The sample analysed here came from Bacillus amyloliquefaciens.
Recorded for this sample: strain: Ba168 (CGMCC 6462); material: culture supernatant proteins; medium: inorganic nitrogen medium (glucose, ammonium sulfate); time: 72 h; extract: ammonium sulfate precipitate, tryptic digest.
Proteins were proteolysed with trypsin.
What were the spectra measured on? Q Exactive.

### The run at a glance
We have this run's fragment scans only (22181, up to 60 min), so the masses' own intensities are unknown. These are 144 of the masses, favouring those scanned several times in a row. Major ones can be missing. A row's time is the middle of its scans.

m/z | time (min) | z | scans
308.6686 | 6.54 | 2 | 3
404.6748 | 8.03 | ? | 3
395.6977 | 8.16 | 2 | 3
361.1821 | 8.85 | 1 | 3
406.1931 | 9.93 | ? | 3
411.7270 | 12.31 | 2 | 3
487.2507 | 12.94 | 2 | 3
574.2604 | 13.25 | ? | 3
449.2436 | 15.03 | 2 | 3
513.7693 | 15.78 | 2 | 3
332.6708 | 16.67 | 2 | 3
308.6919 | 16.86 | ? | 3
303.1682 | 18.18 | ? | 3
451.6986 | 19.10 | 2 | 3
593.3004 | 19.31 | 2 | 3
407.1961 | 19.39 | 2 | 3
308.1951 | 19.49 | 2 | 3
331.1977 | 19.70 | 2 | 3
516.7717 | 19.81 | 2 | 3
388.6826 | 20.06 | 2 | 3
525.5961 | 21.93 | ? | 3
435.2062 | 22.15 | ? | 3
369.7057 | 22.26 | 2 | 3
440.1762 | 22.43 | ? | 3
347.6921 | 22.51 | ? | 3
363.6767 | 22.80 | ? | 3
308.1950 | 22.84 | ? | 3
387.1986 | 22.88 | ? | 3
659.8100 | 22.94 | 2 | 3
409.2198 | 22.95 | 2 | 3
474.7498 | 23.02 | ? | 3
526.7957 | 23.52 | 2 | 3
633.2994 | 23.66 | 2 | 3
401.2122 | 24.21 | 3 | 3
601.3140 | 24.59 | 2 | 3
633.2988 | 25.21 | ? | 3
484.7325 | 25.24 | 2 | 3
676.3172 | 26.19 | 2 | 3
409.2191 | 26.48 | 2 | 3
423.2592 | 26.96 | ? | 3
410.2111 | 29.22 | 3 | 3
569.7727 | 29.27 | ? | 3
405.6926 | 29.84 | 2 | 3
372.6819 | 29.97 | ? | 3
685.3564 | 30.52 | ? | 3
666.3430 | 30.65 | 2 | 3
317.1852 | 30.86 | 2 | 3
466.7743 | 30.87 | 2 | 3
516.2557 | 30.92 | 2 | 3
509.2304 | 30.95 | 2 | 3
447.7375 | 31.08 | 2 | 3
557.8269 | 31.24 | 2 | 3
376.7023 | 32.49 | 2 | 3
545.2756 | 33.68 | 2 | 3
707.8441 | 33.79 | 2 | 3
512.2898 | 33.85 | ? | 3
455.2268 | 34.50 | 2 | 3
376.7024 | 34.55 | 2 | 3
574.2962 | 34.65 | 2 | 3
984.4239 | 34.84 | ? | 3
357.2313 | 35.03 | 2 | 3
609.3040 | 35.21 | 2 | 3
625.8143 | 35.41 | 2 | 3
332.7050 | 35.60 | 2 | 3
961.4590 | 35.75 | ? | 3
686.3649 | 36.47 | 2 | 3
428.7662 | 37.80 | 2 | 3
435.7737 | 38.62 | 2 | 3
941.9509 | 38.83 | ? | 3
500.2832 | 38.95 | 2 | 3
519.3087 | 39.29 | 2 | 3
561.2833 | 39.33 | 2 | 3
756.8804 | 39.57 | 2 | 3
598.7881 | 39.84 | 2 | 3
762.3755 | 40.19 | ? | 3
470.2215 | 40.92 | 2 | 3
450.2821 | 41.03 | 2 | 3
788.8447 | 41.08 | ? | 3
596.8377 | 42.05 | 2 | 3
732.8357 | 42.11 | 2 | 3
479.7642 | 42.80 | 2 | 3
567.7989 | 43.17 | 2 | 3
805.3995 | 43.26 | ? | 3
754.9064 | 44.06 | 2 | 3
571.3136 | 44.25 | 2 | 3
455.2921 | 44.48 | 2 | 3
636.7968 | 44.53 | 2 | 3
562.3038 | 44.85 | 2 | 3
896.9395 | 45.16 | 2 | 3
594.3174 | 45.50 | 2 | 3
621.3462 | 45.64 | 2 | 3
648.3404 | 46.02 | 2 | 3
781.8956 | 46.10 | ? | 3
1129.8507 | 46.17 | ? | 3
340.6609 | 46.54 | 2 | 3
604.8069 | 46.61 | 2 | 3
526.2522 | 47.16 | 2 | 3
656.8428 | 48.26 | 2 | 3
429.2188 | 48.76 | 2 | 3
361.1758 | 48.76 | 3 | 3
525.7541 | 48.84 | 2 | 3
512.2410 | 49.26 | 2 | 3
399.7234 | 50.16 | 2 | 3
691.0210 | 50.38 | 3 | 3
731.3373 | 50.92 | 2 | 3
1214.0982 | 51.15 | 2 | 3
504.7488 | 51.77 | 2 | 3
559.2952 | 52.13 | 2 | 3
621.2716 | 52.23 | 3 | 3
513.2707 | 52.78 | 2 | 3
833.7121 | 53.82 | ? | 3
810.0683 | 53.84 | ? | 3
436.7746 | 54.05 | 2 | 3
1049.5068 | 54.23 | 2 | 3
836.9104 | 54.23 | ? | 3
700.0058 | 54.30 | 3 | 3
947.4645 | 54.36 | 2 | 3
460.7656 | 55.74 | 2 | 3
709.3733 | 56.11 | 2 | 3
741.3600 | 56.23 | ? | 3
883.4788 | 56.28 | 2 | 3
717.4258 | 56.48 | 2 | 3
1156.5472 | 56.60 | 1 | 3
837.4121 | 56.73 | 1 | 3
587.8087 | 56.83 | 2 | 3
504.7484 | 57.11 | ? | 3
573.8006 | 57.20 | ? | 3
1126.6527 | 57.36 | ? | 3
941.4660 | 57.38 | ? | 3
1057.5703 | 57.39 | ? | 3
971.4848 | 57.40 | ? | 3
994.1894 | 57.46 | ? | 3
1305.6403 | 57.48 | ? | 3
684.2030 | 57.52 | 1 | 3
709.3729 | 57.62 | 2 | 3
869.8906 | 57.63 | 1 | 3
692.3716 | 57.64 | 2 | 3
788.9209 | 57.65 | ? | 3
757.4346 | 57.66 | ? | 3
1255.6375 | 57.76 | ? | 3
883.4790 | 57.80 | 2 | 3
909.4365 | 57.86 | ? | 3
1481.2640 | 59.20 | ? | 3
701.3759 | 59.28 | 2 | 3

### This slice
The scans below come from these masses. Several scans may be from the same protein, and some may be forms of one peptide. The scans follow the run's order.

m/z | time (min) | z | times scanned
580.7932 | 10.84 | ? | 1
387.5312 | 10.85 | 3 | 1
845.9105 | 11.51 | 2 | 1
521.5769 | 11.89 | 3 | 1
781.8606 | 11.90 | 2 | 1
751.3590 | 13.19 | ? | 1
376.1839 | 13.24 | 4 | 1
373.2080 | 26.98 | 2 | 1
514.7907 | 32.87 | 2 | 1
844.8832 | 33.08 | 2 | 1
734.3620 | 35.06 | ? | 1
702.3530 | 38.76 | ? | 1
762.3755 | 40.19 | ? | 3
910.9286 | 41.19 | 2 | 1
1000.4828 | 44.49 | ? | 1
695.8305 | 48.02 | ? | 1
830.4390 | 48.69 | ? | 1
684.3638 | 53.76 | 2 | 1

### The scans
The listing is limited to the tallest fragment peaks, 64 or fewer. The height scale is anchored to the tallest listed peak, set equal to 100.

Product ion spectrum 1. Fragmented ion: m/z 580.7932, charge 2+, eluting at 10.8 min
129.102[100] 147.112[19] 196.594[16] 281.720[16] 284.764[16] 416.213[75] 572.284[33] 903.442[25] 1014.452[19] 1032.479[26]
Best match: KETEEKPGDK
Assignment confidence: 90%
Other contenders: nothing close
Fragment ions:
  147.112 y1
  416.213 y4
  903.442 y8
  1032.479 y9
  129.102 y1-H2O
  572.284 precursor-NH3 2+

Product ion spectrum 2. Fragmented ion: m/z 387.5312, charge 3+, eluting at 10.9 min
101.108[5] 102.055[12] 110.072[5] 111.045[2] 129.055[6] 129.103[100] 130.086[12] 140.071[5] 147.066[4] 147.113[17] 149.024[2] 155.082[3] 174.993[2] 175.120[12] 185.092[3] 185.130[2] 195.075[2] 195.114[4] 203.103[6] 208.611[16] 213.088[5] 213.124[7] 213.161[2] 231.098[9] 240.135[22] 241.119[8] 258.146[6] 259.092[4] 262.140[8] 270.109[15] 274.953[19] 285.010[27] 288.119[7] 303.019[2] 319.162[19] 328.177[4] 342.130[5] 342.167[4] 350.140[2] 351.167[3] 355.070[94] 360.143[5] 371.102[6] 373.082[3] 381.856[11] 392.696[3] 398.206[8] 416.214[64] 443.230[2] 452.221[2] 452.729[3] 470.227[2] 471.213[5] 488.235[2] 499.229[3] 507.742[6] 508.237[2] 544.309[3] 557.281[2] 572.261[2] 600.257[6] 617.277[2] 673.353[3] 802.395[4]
Best match: KETEEKPGDK
Assignment confidence: 99%
Other contenders: nothing close
Fragment ions:
  147.113 y1
  262.140 y2
  319.162 y3
  416.214 y4
  208.611 y4 2+
  544.309 y5
  673.353 y6
  802.395 y7
  452.221 y8 2+
  258.146 b2
  488.235 b4
  617.277 b5
  507.742 b9 2+
  129.103 y1-H2O
  130.086 y1-NH3
  398.206 y4-H2O
  328.177 y6-H2O 2+
  392.696 y7-H2O 2+
  508.237 y9-NH3 2+
  240.135 b2-H2O
  241.119 b2-NH3
  342.167 b3-NH3
  470.227 b4-H2O
  471.213 b4-NH3
  600.257 b5-NH3
  499.229 b9-NH3 2+
  101.108 a1
  381.856 precursor-NH3 3+
  270.109 int(PGD)
  342.130 int(ETE-H2O)
  360.143 int(ETE)
  102.055 immonium E

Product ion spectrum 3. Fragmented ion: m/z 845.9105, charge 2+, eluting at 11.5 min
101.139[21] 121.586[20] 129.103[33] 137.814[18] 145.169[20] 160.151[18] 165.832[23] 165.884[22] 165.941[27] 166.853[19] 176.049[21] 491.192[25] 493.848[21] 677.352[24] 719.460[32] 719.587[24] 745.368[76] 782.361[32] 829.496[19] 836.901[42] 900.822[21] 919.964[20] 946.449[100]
Best match: KETEEKPGDKEDGTK
Assignment confidence: 60%
Other contenders: nothing close
Fragment ions:
  677.352 y6
  946.449 y9
  745.368 b6
  129.103 y1-H2O
  836.901 precursor-H2O 2+

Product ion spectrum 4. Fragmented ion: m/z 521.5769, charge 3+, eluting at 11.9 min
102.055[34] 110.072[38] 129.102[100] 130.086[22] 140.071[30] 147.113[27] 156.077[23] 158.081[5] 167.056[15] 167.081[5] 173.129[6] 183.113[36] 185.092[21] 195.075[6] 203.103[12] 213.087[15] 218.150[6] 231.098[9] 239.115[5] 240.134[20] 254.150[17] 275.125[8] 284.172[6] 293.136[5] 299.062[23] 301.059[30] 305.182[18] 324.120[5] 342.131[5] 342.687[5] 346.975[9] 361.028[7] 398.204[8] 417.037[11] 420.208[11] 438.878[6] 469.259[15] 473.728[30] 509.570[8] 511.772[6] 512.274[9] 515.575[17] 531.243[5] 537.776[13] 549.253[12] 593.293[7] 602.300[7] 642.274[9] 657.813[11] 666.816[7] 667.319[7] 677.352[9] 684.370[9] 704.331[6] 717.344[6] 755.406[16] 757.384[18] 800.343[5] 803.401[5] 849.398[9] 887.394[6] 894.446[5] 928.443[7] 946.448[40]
Best match: ETEEKPGDKEDGTK
Assignment confidence: 99%
Other contenders: nothing close
Fragment ions:
  147.113 y1
  305.182 y3
  420.208 y4
  549.253 y5
  275.125 y5 2+
  677.352 y6
  849.398 y8
  946.448 y9
  473.728 y9 2+
  537.776 y10 2+
  602.300 y11 2+
  666.816 y12 2+
  717.344 y13 2+
  231.098 b2
  129.102 y1-H2O
  130.086 y1-NH3
  531.243 y5-H2O
  928.443 y9-H2O
  593.293 y11-H2O 2+
  657.813 y12-H2O 2+
  213.087 b2-H2O
  342.131 b3-H2O
  102.055 a1
  203.103 a2
  515.575 precursor-H2O 3+
  398.204 int(KPGD)
  642.274 int(PGDKED)
  667.319 y12 2+ isotope

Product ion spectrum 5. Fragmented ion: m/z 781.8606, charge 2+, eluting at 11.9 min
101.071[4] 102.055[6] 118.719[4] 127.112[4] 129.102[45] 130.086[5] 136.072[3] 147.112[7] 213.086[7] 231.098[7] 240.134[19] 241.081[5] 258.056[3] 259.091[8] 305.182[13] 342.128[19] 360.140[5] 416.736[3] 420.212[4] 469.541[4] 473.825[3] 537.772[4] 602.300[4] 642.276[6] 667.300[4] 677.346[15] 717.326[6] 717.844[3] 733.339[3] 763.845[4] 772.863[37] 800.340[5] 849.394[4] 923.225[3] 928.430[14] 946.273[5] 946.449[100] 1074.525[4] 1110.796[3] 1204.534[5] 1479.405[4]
The same neutral mass as scan 4, at another charge and at about the same time. Recurring here: scan 4's y1, y3, y4, y6, y8, y9, y10 2+ and y11 2+.
Best match: ETEEKPGDKEDGTK
Assignment confidence: 99%
Other contenders: nothing close
Fragment ions:
  147.112 y1
  305.182 y3
  420.212 y4
  677.346 y6
  849.394 y8
  946.449 y9
  537.772 y10 2+
  602.300 y11 2+
  231.098 b2
  360.140 b3
  129.102 y1-H2O
  130.086 y1-NH3
  928.430 y9-H2O
  213.086 b2-H2O
  342.128 b3-H2O
  102.055 a1
  772.863 precursor-H2O 2+
  241.081 int(EE-H2O)
  259.091 int(EE)
  642.276 int(PGDKED)

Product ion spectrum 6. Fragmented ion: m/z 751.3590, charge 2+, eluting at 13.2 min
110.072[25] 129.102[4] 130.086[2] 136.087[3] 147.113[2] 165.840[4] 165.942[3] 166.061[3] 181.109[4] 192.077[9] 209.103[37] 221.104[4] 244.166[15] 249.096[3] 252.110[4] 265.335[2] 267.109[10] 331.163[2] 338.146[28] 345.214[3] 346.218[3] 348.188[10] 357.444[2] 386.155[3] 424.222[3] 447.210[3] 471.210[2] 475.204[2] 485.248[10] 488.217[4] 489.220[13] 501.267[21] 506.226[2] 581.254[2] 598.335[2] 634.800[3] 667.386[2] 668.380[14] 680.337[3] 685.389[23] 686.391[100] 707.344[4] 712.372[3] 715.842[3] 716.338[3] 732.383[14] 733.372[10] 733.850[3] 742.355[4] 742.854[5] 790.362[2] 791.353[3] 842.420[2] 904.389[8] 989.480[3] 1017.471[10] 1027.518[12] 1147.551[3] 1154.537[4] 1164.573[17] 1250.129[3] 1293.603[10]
Best match: AHEHSVENLHNSK
Assignment confidence: 99%
Other contenders: nothing close
Fragment ions:
  147.113 y1
  348.188 y3
  485.248 y4
  598.335 y5
  712.372 y6
  1027.518 y9
  1164.573 y10
  1293.603 y11
  715.842 y12 2+
  209.103 b2
  338.146 b3
  475.204 b4
  904.389 b8
  1017.471 b9
  1154.537 b10
  634.800 b11 2+
  129.102 y1-H2O
  130.086 y1-NH3
  331.163 y3-NH3
  1147.551 y10-NH3
  181.109 a2
  447.210 a4
  989.480 a9
  742.355 precursor-H2O 2+
  742.854 precursor-NH3 2+
  249.096 int(HE-H2O)
  252.110 int(HN)
  267.109 int(HE)
  110.072 immonium H
  716.338 y12 2+ isotope

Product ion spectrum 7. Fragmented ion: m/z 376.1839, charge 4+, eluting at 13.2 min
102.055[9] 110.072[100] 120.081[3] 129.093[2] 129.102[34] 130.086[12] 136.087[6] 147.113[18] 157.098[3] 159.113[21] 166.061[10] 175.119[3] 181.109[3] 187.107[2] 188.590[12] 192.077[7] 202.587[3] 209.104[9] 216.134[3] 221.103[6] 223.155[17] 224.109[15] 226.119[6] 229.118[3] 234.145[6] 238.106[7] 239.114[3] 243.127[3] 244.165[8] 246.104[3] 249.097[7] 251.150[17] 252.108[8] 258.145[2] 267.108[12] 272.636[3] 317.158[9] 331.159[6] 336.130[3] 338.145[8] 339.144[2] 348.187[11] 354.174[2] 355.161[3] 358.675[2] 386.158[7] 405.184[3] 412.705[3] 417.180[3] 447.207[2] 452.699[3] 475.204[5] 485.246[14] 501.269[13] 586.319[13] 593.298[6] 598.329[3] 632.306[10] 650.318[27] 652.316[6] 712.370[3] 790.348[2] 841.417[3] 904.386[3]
Same neutral mass as scan 6, at another charge and at about the same time. The peaks in common include that scan's b3, b4, b8, y1, y3, y4, y5 and y6.
Best match: AHEHSVENLHNSK
Assignment confidence: 99%
Other contenders: nothing close
Fragment ions:
  147.113 y1
  234.145 y2
  348.187 y3
  485.246 y4
  243.127 y4 2+
  598.329 y5
  712.370 y6
  841.417 y7
  209.104 b2
  338.145 b3
  475.204 b4
  238.106 b4 2+
  331.159 b6 2+
  221.103 b6 3+
  790.348 b7
  904.386 b8
  452.699 b8 2+
  129.102 y1-H2O
  130.086 y1-NH3
  216.134 y2-H2O
  181.109 a2
  447.207 a4
  159.113 int(SV-CO)
  187.107 int(SV)
  223.155 int(LH-CO)
  229.118 int(VE)
  239.114 int(HE-CO)
  249.097 int(HE-H2O)
  251.150 int(LH)
  252.108 int(HN)
  267.108 int(HE)
  339.144 int(HNS)
  102.055 immonium E
  110.072 immonium H

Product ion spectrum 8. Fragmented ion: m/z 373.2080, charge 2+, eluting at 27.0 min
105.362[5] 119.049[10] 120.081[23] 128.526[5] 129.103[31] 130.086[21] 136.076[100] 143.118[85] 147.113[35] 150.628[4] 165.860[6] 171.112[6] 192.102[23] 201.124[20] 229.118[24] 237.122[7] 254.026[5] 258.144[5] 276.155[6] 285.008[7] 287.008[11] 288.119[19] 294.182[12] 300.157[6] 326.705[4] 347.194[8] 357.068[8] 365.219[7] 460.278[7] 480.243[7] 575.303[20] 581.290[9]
Best match: GIDLAEK
Assignment confidence: 90%
Other contenders: nothing close
Fragment ions:
  147.113 y1
  276.155 y2
  347.194 y3
  460.278 y4
  575.303 y5
  171.112 b2
  129.103 y1-H2O
  130.086 y1-NH3
  581.290 b6-H2O
  143.118 a2
  258.144 a3
  300.157 int(DLA)

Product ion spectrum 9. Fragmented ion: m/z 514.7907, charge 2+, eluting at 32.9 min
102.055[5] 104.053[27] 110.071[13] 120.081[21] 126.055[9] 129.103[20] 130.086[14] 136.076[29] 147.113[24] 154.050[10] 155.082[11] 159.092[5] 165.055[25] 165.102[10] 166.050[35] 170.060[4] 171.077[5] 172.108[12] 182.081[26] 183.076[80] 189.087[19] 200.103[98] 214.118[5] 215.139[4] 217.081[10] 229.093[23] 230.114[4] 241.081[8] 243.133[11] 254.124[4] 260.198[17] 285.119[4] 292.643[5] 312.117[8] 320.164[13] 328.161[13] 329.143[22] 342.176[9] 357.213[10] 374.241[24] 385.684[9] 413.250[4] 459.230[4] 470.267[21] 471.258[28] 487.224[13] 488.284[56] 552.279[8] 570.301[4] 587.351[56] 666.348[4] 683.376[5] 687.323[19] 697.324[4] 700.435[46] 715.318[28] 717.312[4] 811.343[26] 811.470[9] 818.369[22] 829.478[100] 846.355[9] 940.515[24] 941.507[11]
Best match: AQELVNNLK
Assignment confidence: 99%
Other contenders: nothing close
Fragment ions:
  147.113 y1
  260.198 y2
  374.241 y3
  488.284 y4
  587.351 y5
  700.435 y6
  829.478 y7
  200.103 b2
  329.143 b3
  129.103 y1-H2O
  130.086 y1-NH3
  357.213 y3-NH3
  471.258 y4-NH3
  811.470 y7-H2O
  940.515 y8-NH3
  470.267 y8-H2O 2+
  183.076 b2-NH3
  312.117 b3-NH3
  172.108 a2
  214.118 int(VN)
  215.139 int(EL-CO)
  229.093 int(NN)
  243.133 int(EL)
  328.161 int(VNN)
  342.176 int(NNL)
  102.055 immonium E

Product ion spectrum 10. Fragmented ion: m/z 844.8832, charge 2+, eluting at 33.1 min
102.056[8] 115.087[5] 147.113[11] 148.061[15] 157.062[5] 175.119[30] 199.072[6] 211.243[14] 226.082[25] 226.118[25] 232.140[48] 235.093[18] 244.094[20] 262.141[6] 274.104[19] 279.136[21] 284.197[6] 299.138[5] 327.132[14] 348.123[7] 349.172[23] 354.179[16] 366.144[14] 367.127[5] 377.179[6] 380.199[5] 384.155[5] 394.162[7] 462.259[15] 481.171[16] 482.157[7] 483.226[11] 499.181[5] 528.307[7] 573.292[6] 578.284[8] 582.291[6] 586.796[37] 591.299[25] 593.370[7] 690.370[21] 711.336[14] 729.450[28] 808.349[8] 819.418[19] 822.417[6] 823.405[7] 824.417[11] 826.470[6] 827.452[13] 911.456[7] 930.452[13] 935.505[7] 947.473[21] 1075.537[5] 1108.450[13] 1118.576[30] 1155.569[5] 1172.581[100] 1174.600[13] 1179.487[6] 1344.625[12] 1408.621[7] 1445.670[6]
Best match: ENTGDPQQEVELSDK
Assignment confidence: 99%
Other contenders: nothing close
Fragment ions:
  147.113 y1
  262.141 y2
  349.172 y3
  462.259 y4
  591.299 y5
  690.370 y6
  819.418 y7
  947.473 y8
  1075.537 y9
  1172.581 y10
  586.796 y10 2+
  1344.625 y12
  1445.670 y13
  244.094 b2
  573.292 y5-H2O
  930.452 y8-NH3
  1155.569 y10-NH3
  578.284 y10-NH3 2+
  226.082 b2-H2O
  327.132 b3-H2O
  384.155 b4-H2O
  499.181 b5-H2O
  102.056 a1
  226.118 int(PQ)
  274.104 int(TGD)
  354.179 int(PQQ)
  582.291 int(PQQEV)
  711.336 int(PQQEVE)

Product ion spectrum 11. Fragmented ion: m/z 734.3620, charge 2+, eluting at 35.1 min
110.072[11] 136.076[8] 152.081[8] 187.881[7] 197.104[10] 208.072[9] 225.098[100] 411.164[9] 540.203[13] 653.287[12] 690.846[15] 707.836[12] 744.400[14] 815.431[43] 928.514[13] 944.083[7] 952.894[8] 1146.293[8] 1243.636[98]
Best match: SHGEEIAQEVVNR
Assignment confidence: 99%
Other contenders: nothing close
Fragment ions:
  744.400 y6
  815.431 y7
  928.514 y8
  1243.636 y11
  690.846 y12 2+
  225.098 b2
  411.164 b4
  540.203 b5
  653.287 b6
  197.104 a2
  110.072 immonium H

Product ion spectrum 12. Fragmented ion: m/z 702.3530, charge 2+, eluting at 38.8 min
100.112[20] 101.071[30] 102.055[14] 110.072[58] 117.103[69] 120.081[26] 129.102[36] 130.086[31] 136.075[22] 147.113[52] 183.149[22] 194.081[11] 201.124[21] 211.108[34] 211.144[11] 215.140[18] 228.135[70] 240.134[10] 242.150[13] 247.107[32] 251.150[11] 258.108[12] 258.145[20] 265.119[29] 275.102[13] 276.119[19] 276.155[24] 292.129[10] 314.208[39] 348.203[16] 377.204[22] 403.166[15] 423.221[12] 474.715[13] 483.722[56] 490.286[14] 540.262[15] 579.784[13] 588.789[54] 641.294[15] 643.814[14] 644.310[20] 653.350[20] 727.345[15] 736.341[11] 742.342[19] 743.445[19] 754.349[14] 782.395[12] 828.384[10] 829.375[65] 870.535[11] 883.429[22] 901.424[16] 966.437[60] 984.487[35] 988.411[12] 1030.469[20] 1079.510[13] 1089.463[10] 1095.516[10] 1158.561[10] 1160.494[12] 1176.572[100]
Best match: VQPLHSTSMFEK
Assignment confidence: 99%
Other contenders: nothing close
Fragment ions:
  147.113 y1
  276.155 y2
  423.221 y3
  641.294 y5
  742.342 y6
  829.375 y7
  966.437 y8
  483.722 y8 2+
  1079.510 y9
  540.262 y9 2+
  1176.572 y10
  588.789 y10 2+
  228.135 b2
  129.102 y1-H2O
  130.086 y1-NH3
  258.145 y2-H2O
  474.715 y8-H2O 2+
  1158.561 y10-H2O
  579.784 y10-H2O 2+
  643.814 y11-H2O 2+
  644.310 y11-NH3 2+
  211.108 b2-NH3
  183.149 int(PL-CO)
  211.144 int(PL)
  251.150 int(LH)
  258.108 int(STS-H2O)
  276.119 int(STS)
  348.203 int(PLH)
  101.071 immonium Q
  102.055 immonium E
  110.072 immonium H
  120.081 immonium F

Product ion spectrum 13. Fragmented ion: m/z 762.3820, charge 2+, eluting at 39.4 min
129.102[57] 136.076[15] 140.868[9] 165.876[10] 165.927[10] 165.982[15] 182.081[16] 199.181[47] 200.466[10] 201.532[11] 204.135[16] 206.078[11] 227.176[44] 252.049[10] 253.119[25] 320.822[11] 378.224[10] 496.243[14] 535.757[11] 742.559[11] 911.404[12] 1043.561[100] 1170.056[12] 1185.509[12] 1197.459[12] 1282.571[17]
Best match: KLELESAEQYEGK
Assignment confidence: 90%
Other contenders: nothing close
Fragment ions:
  204.135 y2
  496.243 y4
  911.404 y8
  1282.571 y11
  129.102 y1-H2O
  136.076 immonium Y

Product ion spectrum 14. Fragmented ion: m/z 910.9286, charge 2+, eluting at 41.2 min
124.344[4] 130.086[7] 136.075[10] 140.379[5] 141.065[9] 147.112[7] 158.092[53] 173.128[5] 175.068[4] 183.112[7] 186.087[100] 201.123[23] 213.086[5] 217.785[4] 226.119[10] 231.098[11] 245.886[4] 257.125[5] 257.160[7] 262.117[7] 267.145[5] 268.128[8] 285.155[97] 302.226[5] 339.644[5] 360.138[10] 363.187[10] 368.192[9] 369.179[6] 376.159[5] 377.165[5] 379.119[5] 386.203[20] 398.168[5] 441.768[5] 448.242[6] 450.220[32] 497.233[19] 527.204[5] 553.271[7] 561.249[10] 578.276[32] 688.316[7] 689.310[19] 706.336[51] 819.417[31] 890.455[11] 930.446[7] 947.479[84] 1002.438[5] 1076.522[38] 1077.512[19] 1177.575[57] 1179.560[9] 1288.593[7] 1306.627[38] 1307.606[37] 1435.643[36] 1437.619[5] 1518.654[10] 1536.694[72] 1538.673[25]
Best match: NAVTEETEGAIQQSSEK
Assignment confidence: 99%
Other contenders: nothing close
Fragment ions:
  147.112 y1
  363.187 y3
  450.220 y4
  578.276 y5
  706.336 y6
  819.417 y7
  890.455 y8
  947.479 y9
  1076.522 y10
  1177.575 y11
  1435.643 y13
  1536.694 y14
  186.087 b2
  285.155 b3
  386.203 b4
  1002.438 b10
  130.086 y1-NH3
  561.249 y5-NH3
  689.310 y6-NH3
  930.446 y9-NH3
  1288.593 y12-H2O
  267.145 b3-H2O
  268.128 b3-NH3
  368.192 b4-H2O
  369.179 b4-NH3
  497.233 b5-H2O
  158.092 a2
  257.160 a3
  173.128 int(VT-CO)
  183.112 int(VT-H2O)
  201.123 int(VT)
  213.086 int(TE-H2O)
  231.098 int(TE)
  257.125 int(QQ)
  360.138 int(TEE)

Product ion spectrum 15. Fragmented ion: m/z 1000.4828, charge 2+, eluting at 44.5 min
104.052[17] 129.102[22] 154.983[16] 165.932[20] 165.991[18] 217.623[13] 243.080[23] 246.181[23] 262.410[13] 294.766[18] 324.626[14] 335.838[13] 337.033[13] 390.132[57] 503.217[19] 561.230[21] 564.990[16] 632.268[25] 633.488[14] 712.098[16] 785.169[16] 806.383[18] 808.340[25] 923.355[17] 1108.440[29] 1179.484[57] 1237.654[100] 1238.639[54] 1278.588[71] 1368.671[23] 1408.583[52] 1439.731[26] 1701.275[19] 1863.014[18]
Best match: SMENVAMPAAHSENVSVVK
Assignment confidence: 60%
Other contenders: nothing close
Fragment ions:
  246.181 y2
  1237.654 y12
  1439.731 y14
  561.230 b5
  632.268 b6
  129.102 y1-H2O
  104.052 immonium M

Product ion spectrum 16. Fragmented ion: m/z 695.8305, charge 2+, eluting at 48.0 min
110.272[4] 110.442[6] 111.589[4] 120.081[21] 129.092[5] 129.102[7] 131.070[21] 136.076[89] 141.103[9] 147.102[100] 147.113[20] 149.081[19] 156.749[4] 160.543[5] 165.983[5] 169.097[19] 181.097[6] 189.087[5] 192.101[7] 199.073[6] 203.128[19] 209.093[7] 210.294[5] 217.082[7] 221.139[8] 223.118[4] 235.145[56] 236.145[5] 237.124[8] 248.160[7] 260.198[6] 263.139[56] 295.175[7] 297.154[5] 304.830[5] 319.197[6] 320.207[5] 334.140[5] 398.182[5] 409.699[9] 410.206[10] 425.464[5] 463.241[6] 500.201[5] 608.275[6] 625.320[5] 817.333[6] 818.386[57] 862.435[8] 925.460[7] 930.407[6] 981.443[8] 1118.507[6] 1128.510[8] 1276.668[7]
Best match: YVFYPADTDTAK
Assignment confidence: 90%
Other contenders: nothing close
Fragment ions:
  147.113 y1
  319.197 y3
  818.386 y8
  409.699 y8 2+
  981.443 y9
  1128.510 y10
  263.139 b2
  410.206 b3
  129.102 y1-H2O
  235.145 a2
  141.103 int(PA-CO)
  169.097 int(PA)
  189.087 int(DT-CO)
  199.073 int(DT-H2O)
  217.082 int(DT)
  500.201 int(PADTD)
  120.081 immonium F
  136.076 immonium Y

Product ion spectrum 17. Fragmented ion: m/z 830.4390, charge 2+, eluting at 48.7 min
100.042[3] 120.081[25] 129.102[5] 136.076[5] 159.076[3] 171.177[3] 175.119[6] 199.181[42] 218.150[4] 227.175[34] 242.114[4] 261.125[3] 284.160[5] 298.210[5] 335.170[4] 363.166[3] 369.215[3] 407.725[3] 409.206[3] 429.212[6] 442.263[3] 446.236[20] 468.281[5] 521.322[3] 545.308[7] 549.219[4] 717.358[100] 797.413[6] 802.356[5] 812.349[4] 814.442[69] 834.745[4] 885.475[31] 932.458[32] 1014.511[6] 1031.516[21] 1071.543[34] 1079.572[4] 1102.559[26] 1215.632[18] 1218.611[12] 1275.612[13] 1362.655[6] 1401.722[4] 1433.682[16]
Best match: LIASGFGEAPTAVNNAK
Assignment confidence: 99%
Other contenders: nothing close
Fragment ions:
  218.150 y2
  446.236 y4
  545.308 y5
  814.442 y8
  407.725 y8 2+
  885.475 y9
  1014.511 y10
  1071.543 y11
  1218.611 y12
  1275.612 y13
  1362.655 y14
  1433.682 y15
  717.358 y15 2+
  227.175 b2
  298.210 b3
  442.263 b5
  129.102 y1-H2O
  429.212 y4-NH3
  797.413 y8-NH3
  199.181 a2
  159.076 int(AS)
  363.166 int(ASGF)
  369.215 int(PTAV)
  120.081 immonium F

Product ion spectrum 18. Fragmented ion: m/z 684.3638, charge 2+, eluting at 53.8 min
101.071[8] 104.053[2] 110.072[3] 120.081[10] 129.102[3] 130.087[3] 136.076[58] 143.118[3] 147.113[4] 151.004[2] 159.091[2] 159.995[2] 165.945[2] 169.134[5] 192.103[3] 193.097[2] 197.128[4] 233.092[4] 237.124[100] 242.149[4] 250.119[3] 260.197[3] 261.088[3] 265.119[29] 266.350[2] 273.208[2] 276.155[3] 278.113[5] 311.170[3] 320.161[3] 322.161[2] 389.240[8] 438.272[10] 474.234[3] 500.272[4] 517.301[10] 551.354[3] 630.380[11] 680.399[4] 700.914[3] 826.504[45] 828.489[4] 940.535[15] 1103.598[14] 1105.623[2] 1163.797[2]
Best match: TYYNPVLQLEK
Assignment confidence: 99%
Other contenders: nothing close
Fragment ions:
  147.113 y1
  276.155 y2
  389.240 y3
  517.301 y4
  630.380 y5
  826.504 y7
  265.119 b2
  129.102 y1-H2O
  130.087 y1-NH3
  500.272 y4-NH3
  237.124 a2
  169.134 int(PV-CO)
  197.128 int(PV)
  242.149 int(LQ)
  250.119 int(YN-CO)
  278.113 int(YN)
  311.170 int(NPV)
  438.272 int(PVLQ)
  474.234 int(YNPV)
  551.354 int(PVLQL)
  680.399 int(PVLQLE)
  101.071 immonium Q
  136.076 immonium Y

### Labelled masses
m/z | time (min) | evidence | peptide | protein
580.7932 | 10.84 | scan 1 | KETEEKPGDK | M23 family metallopeptidase (A0AAP3YD57)
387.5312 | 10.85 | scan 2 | KETEEKPGDK | M23 family metallopeptidase (A0AAP3YD57)
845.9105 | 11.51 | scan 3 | KETEEKPGDKEDGTK (uncertain) | M23 family metallopeptidase (A0AAP3YD57), if the peptide is right
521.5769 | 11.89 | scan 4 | ETEEKPGDKEDGTK | M23 family metallopeptidase (A0AAP3YD57)
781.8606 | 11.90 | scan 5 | ETEEKPGDKEDGTK | M23 family metallopeptidase (A0AAP3YD57)
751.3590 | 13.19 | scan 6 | AHEHSVENLHNSK | yumC
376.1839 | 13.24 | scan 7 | AHEHSVENLHNSK | yumC
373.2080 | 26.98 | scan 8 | GIDLAEK | M23 family metallopeptidase (A0AAP3YD57)
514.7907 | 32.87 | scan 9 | AQELVNNLK | yumC
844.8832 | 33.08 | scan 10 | ENTGDPQQEVELSDK | CamS family sex pheromone protein (A0AAP3YHF8)
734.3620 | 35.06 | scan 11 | SHGEEIAQEVVNR | CamS family sex pheromone protein (A0AAP3YHF8)
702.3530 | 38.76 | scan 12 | VQPLHSTSMFEK | yumC
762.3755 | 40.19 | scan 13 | KLELESAEQYEGK | yumC
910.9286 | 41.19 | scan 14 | NAVTEETEGAIQQSSEK | a variant or close relative of M23 family metallopeptidase (A0AAP3YD57)
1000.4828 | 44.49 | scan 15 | SMENVAMPAAHSENVSVVK (uncertain) | M23 family metallopeptidase (A0AAP3YD57), if the peptide is right
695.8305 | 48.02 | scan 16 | YVFYPADTDTAK | CamS family sex pheromone protein (A0AAP3YHF8)
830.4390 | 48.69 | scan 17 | LIASGFGEAPTAVNNAK | yumC
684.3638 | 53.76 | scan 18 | TYYNPVLQLEK | trpA

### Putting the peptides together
- Scans 1, 2, 4, 5, 8 and 14: 4 peptides of M23 family metallopeptidase (PV946_06385, A0AAP3YD57) or of its close relatives. Scans 3 and 15 may belong here too.
- Scans 6, 7, 9, 12, 13 and 17: 5 peptides of Ferredoxin--NADP reductase (yumC, A0AAP3YHF4). These scans cover residues 66-74, 128-140, 191-203, 295-311 and 320-331 of its 331 residues.
- Scans 10, 11 and 16: 3 peptides of CamS family sex pheromone protein (PV946_19030, A0AAP3YHF8). These scans cover residues 199-213, 217-229 and 282-293 of its 398 residues.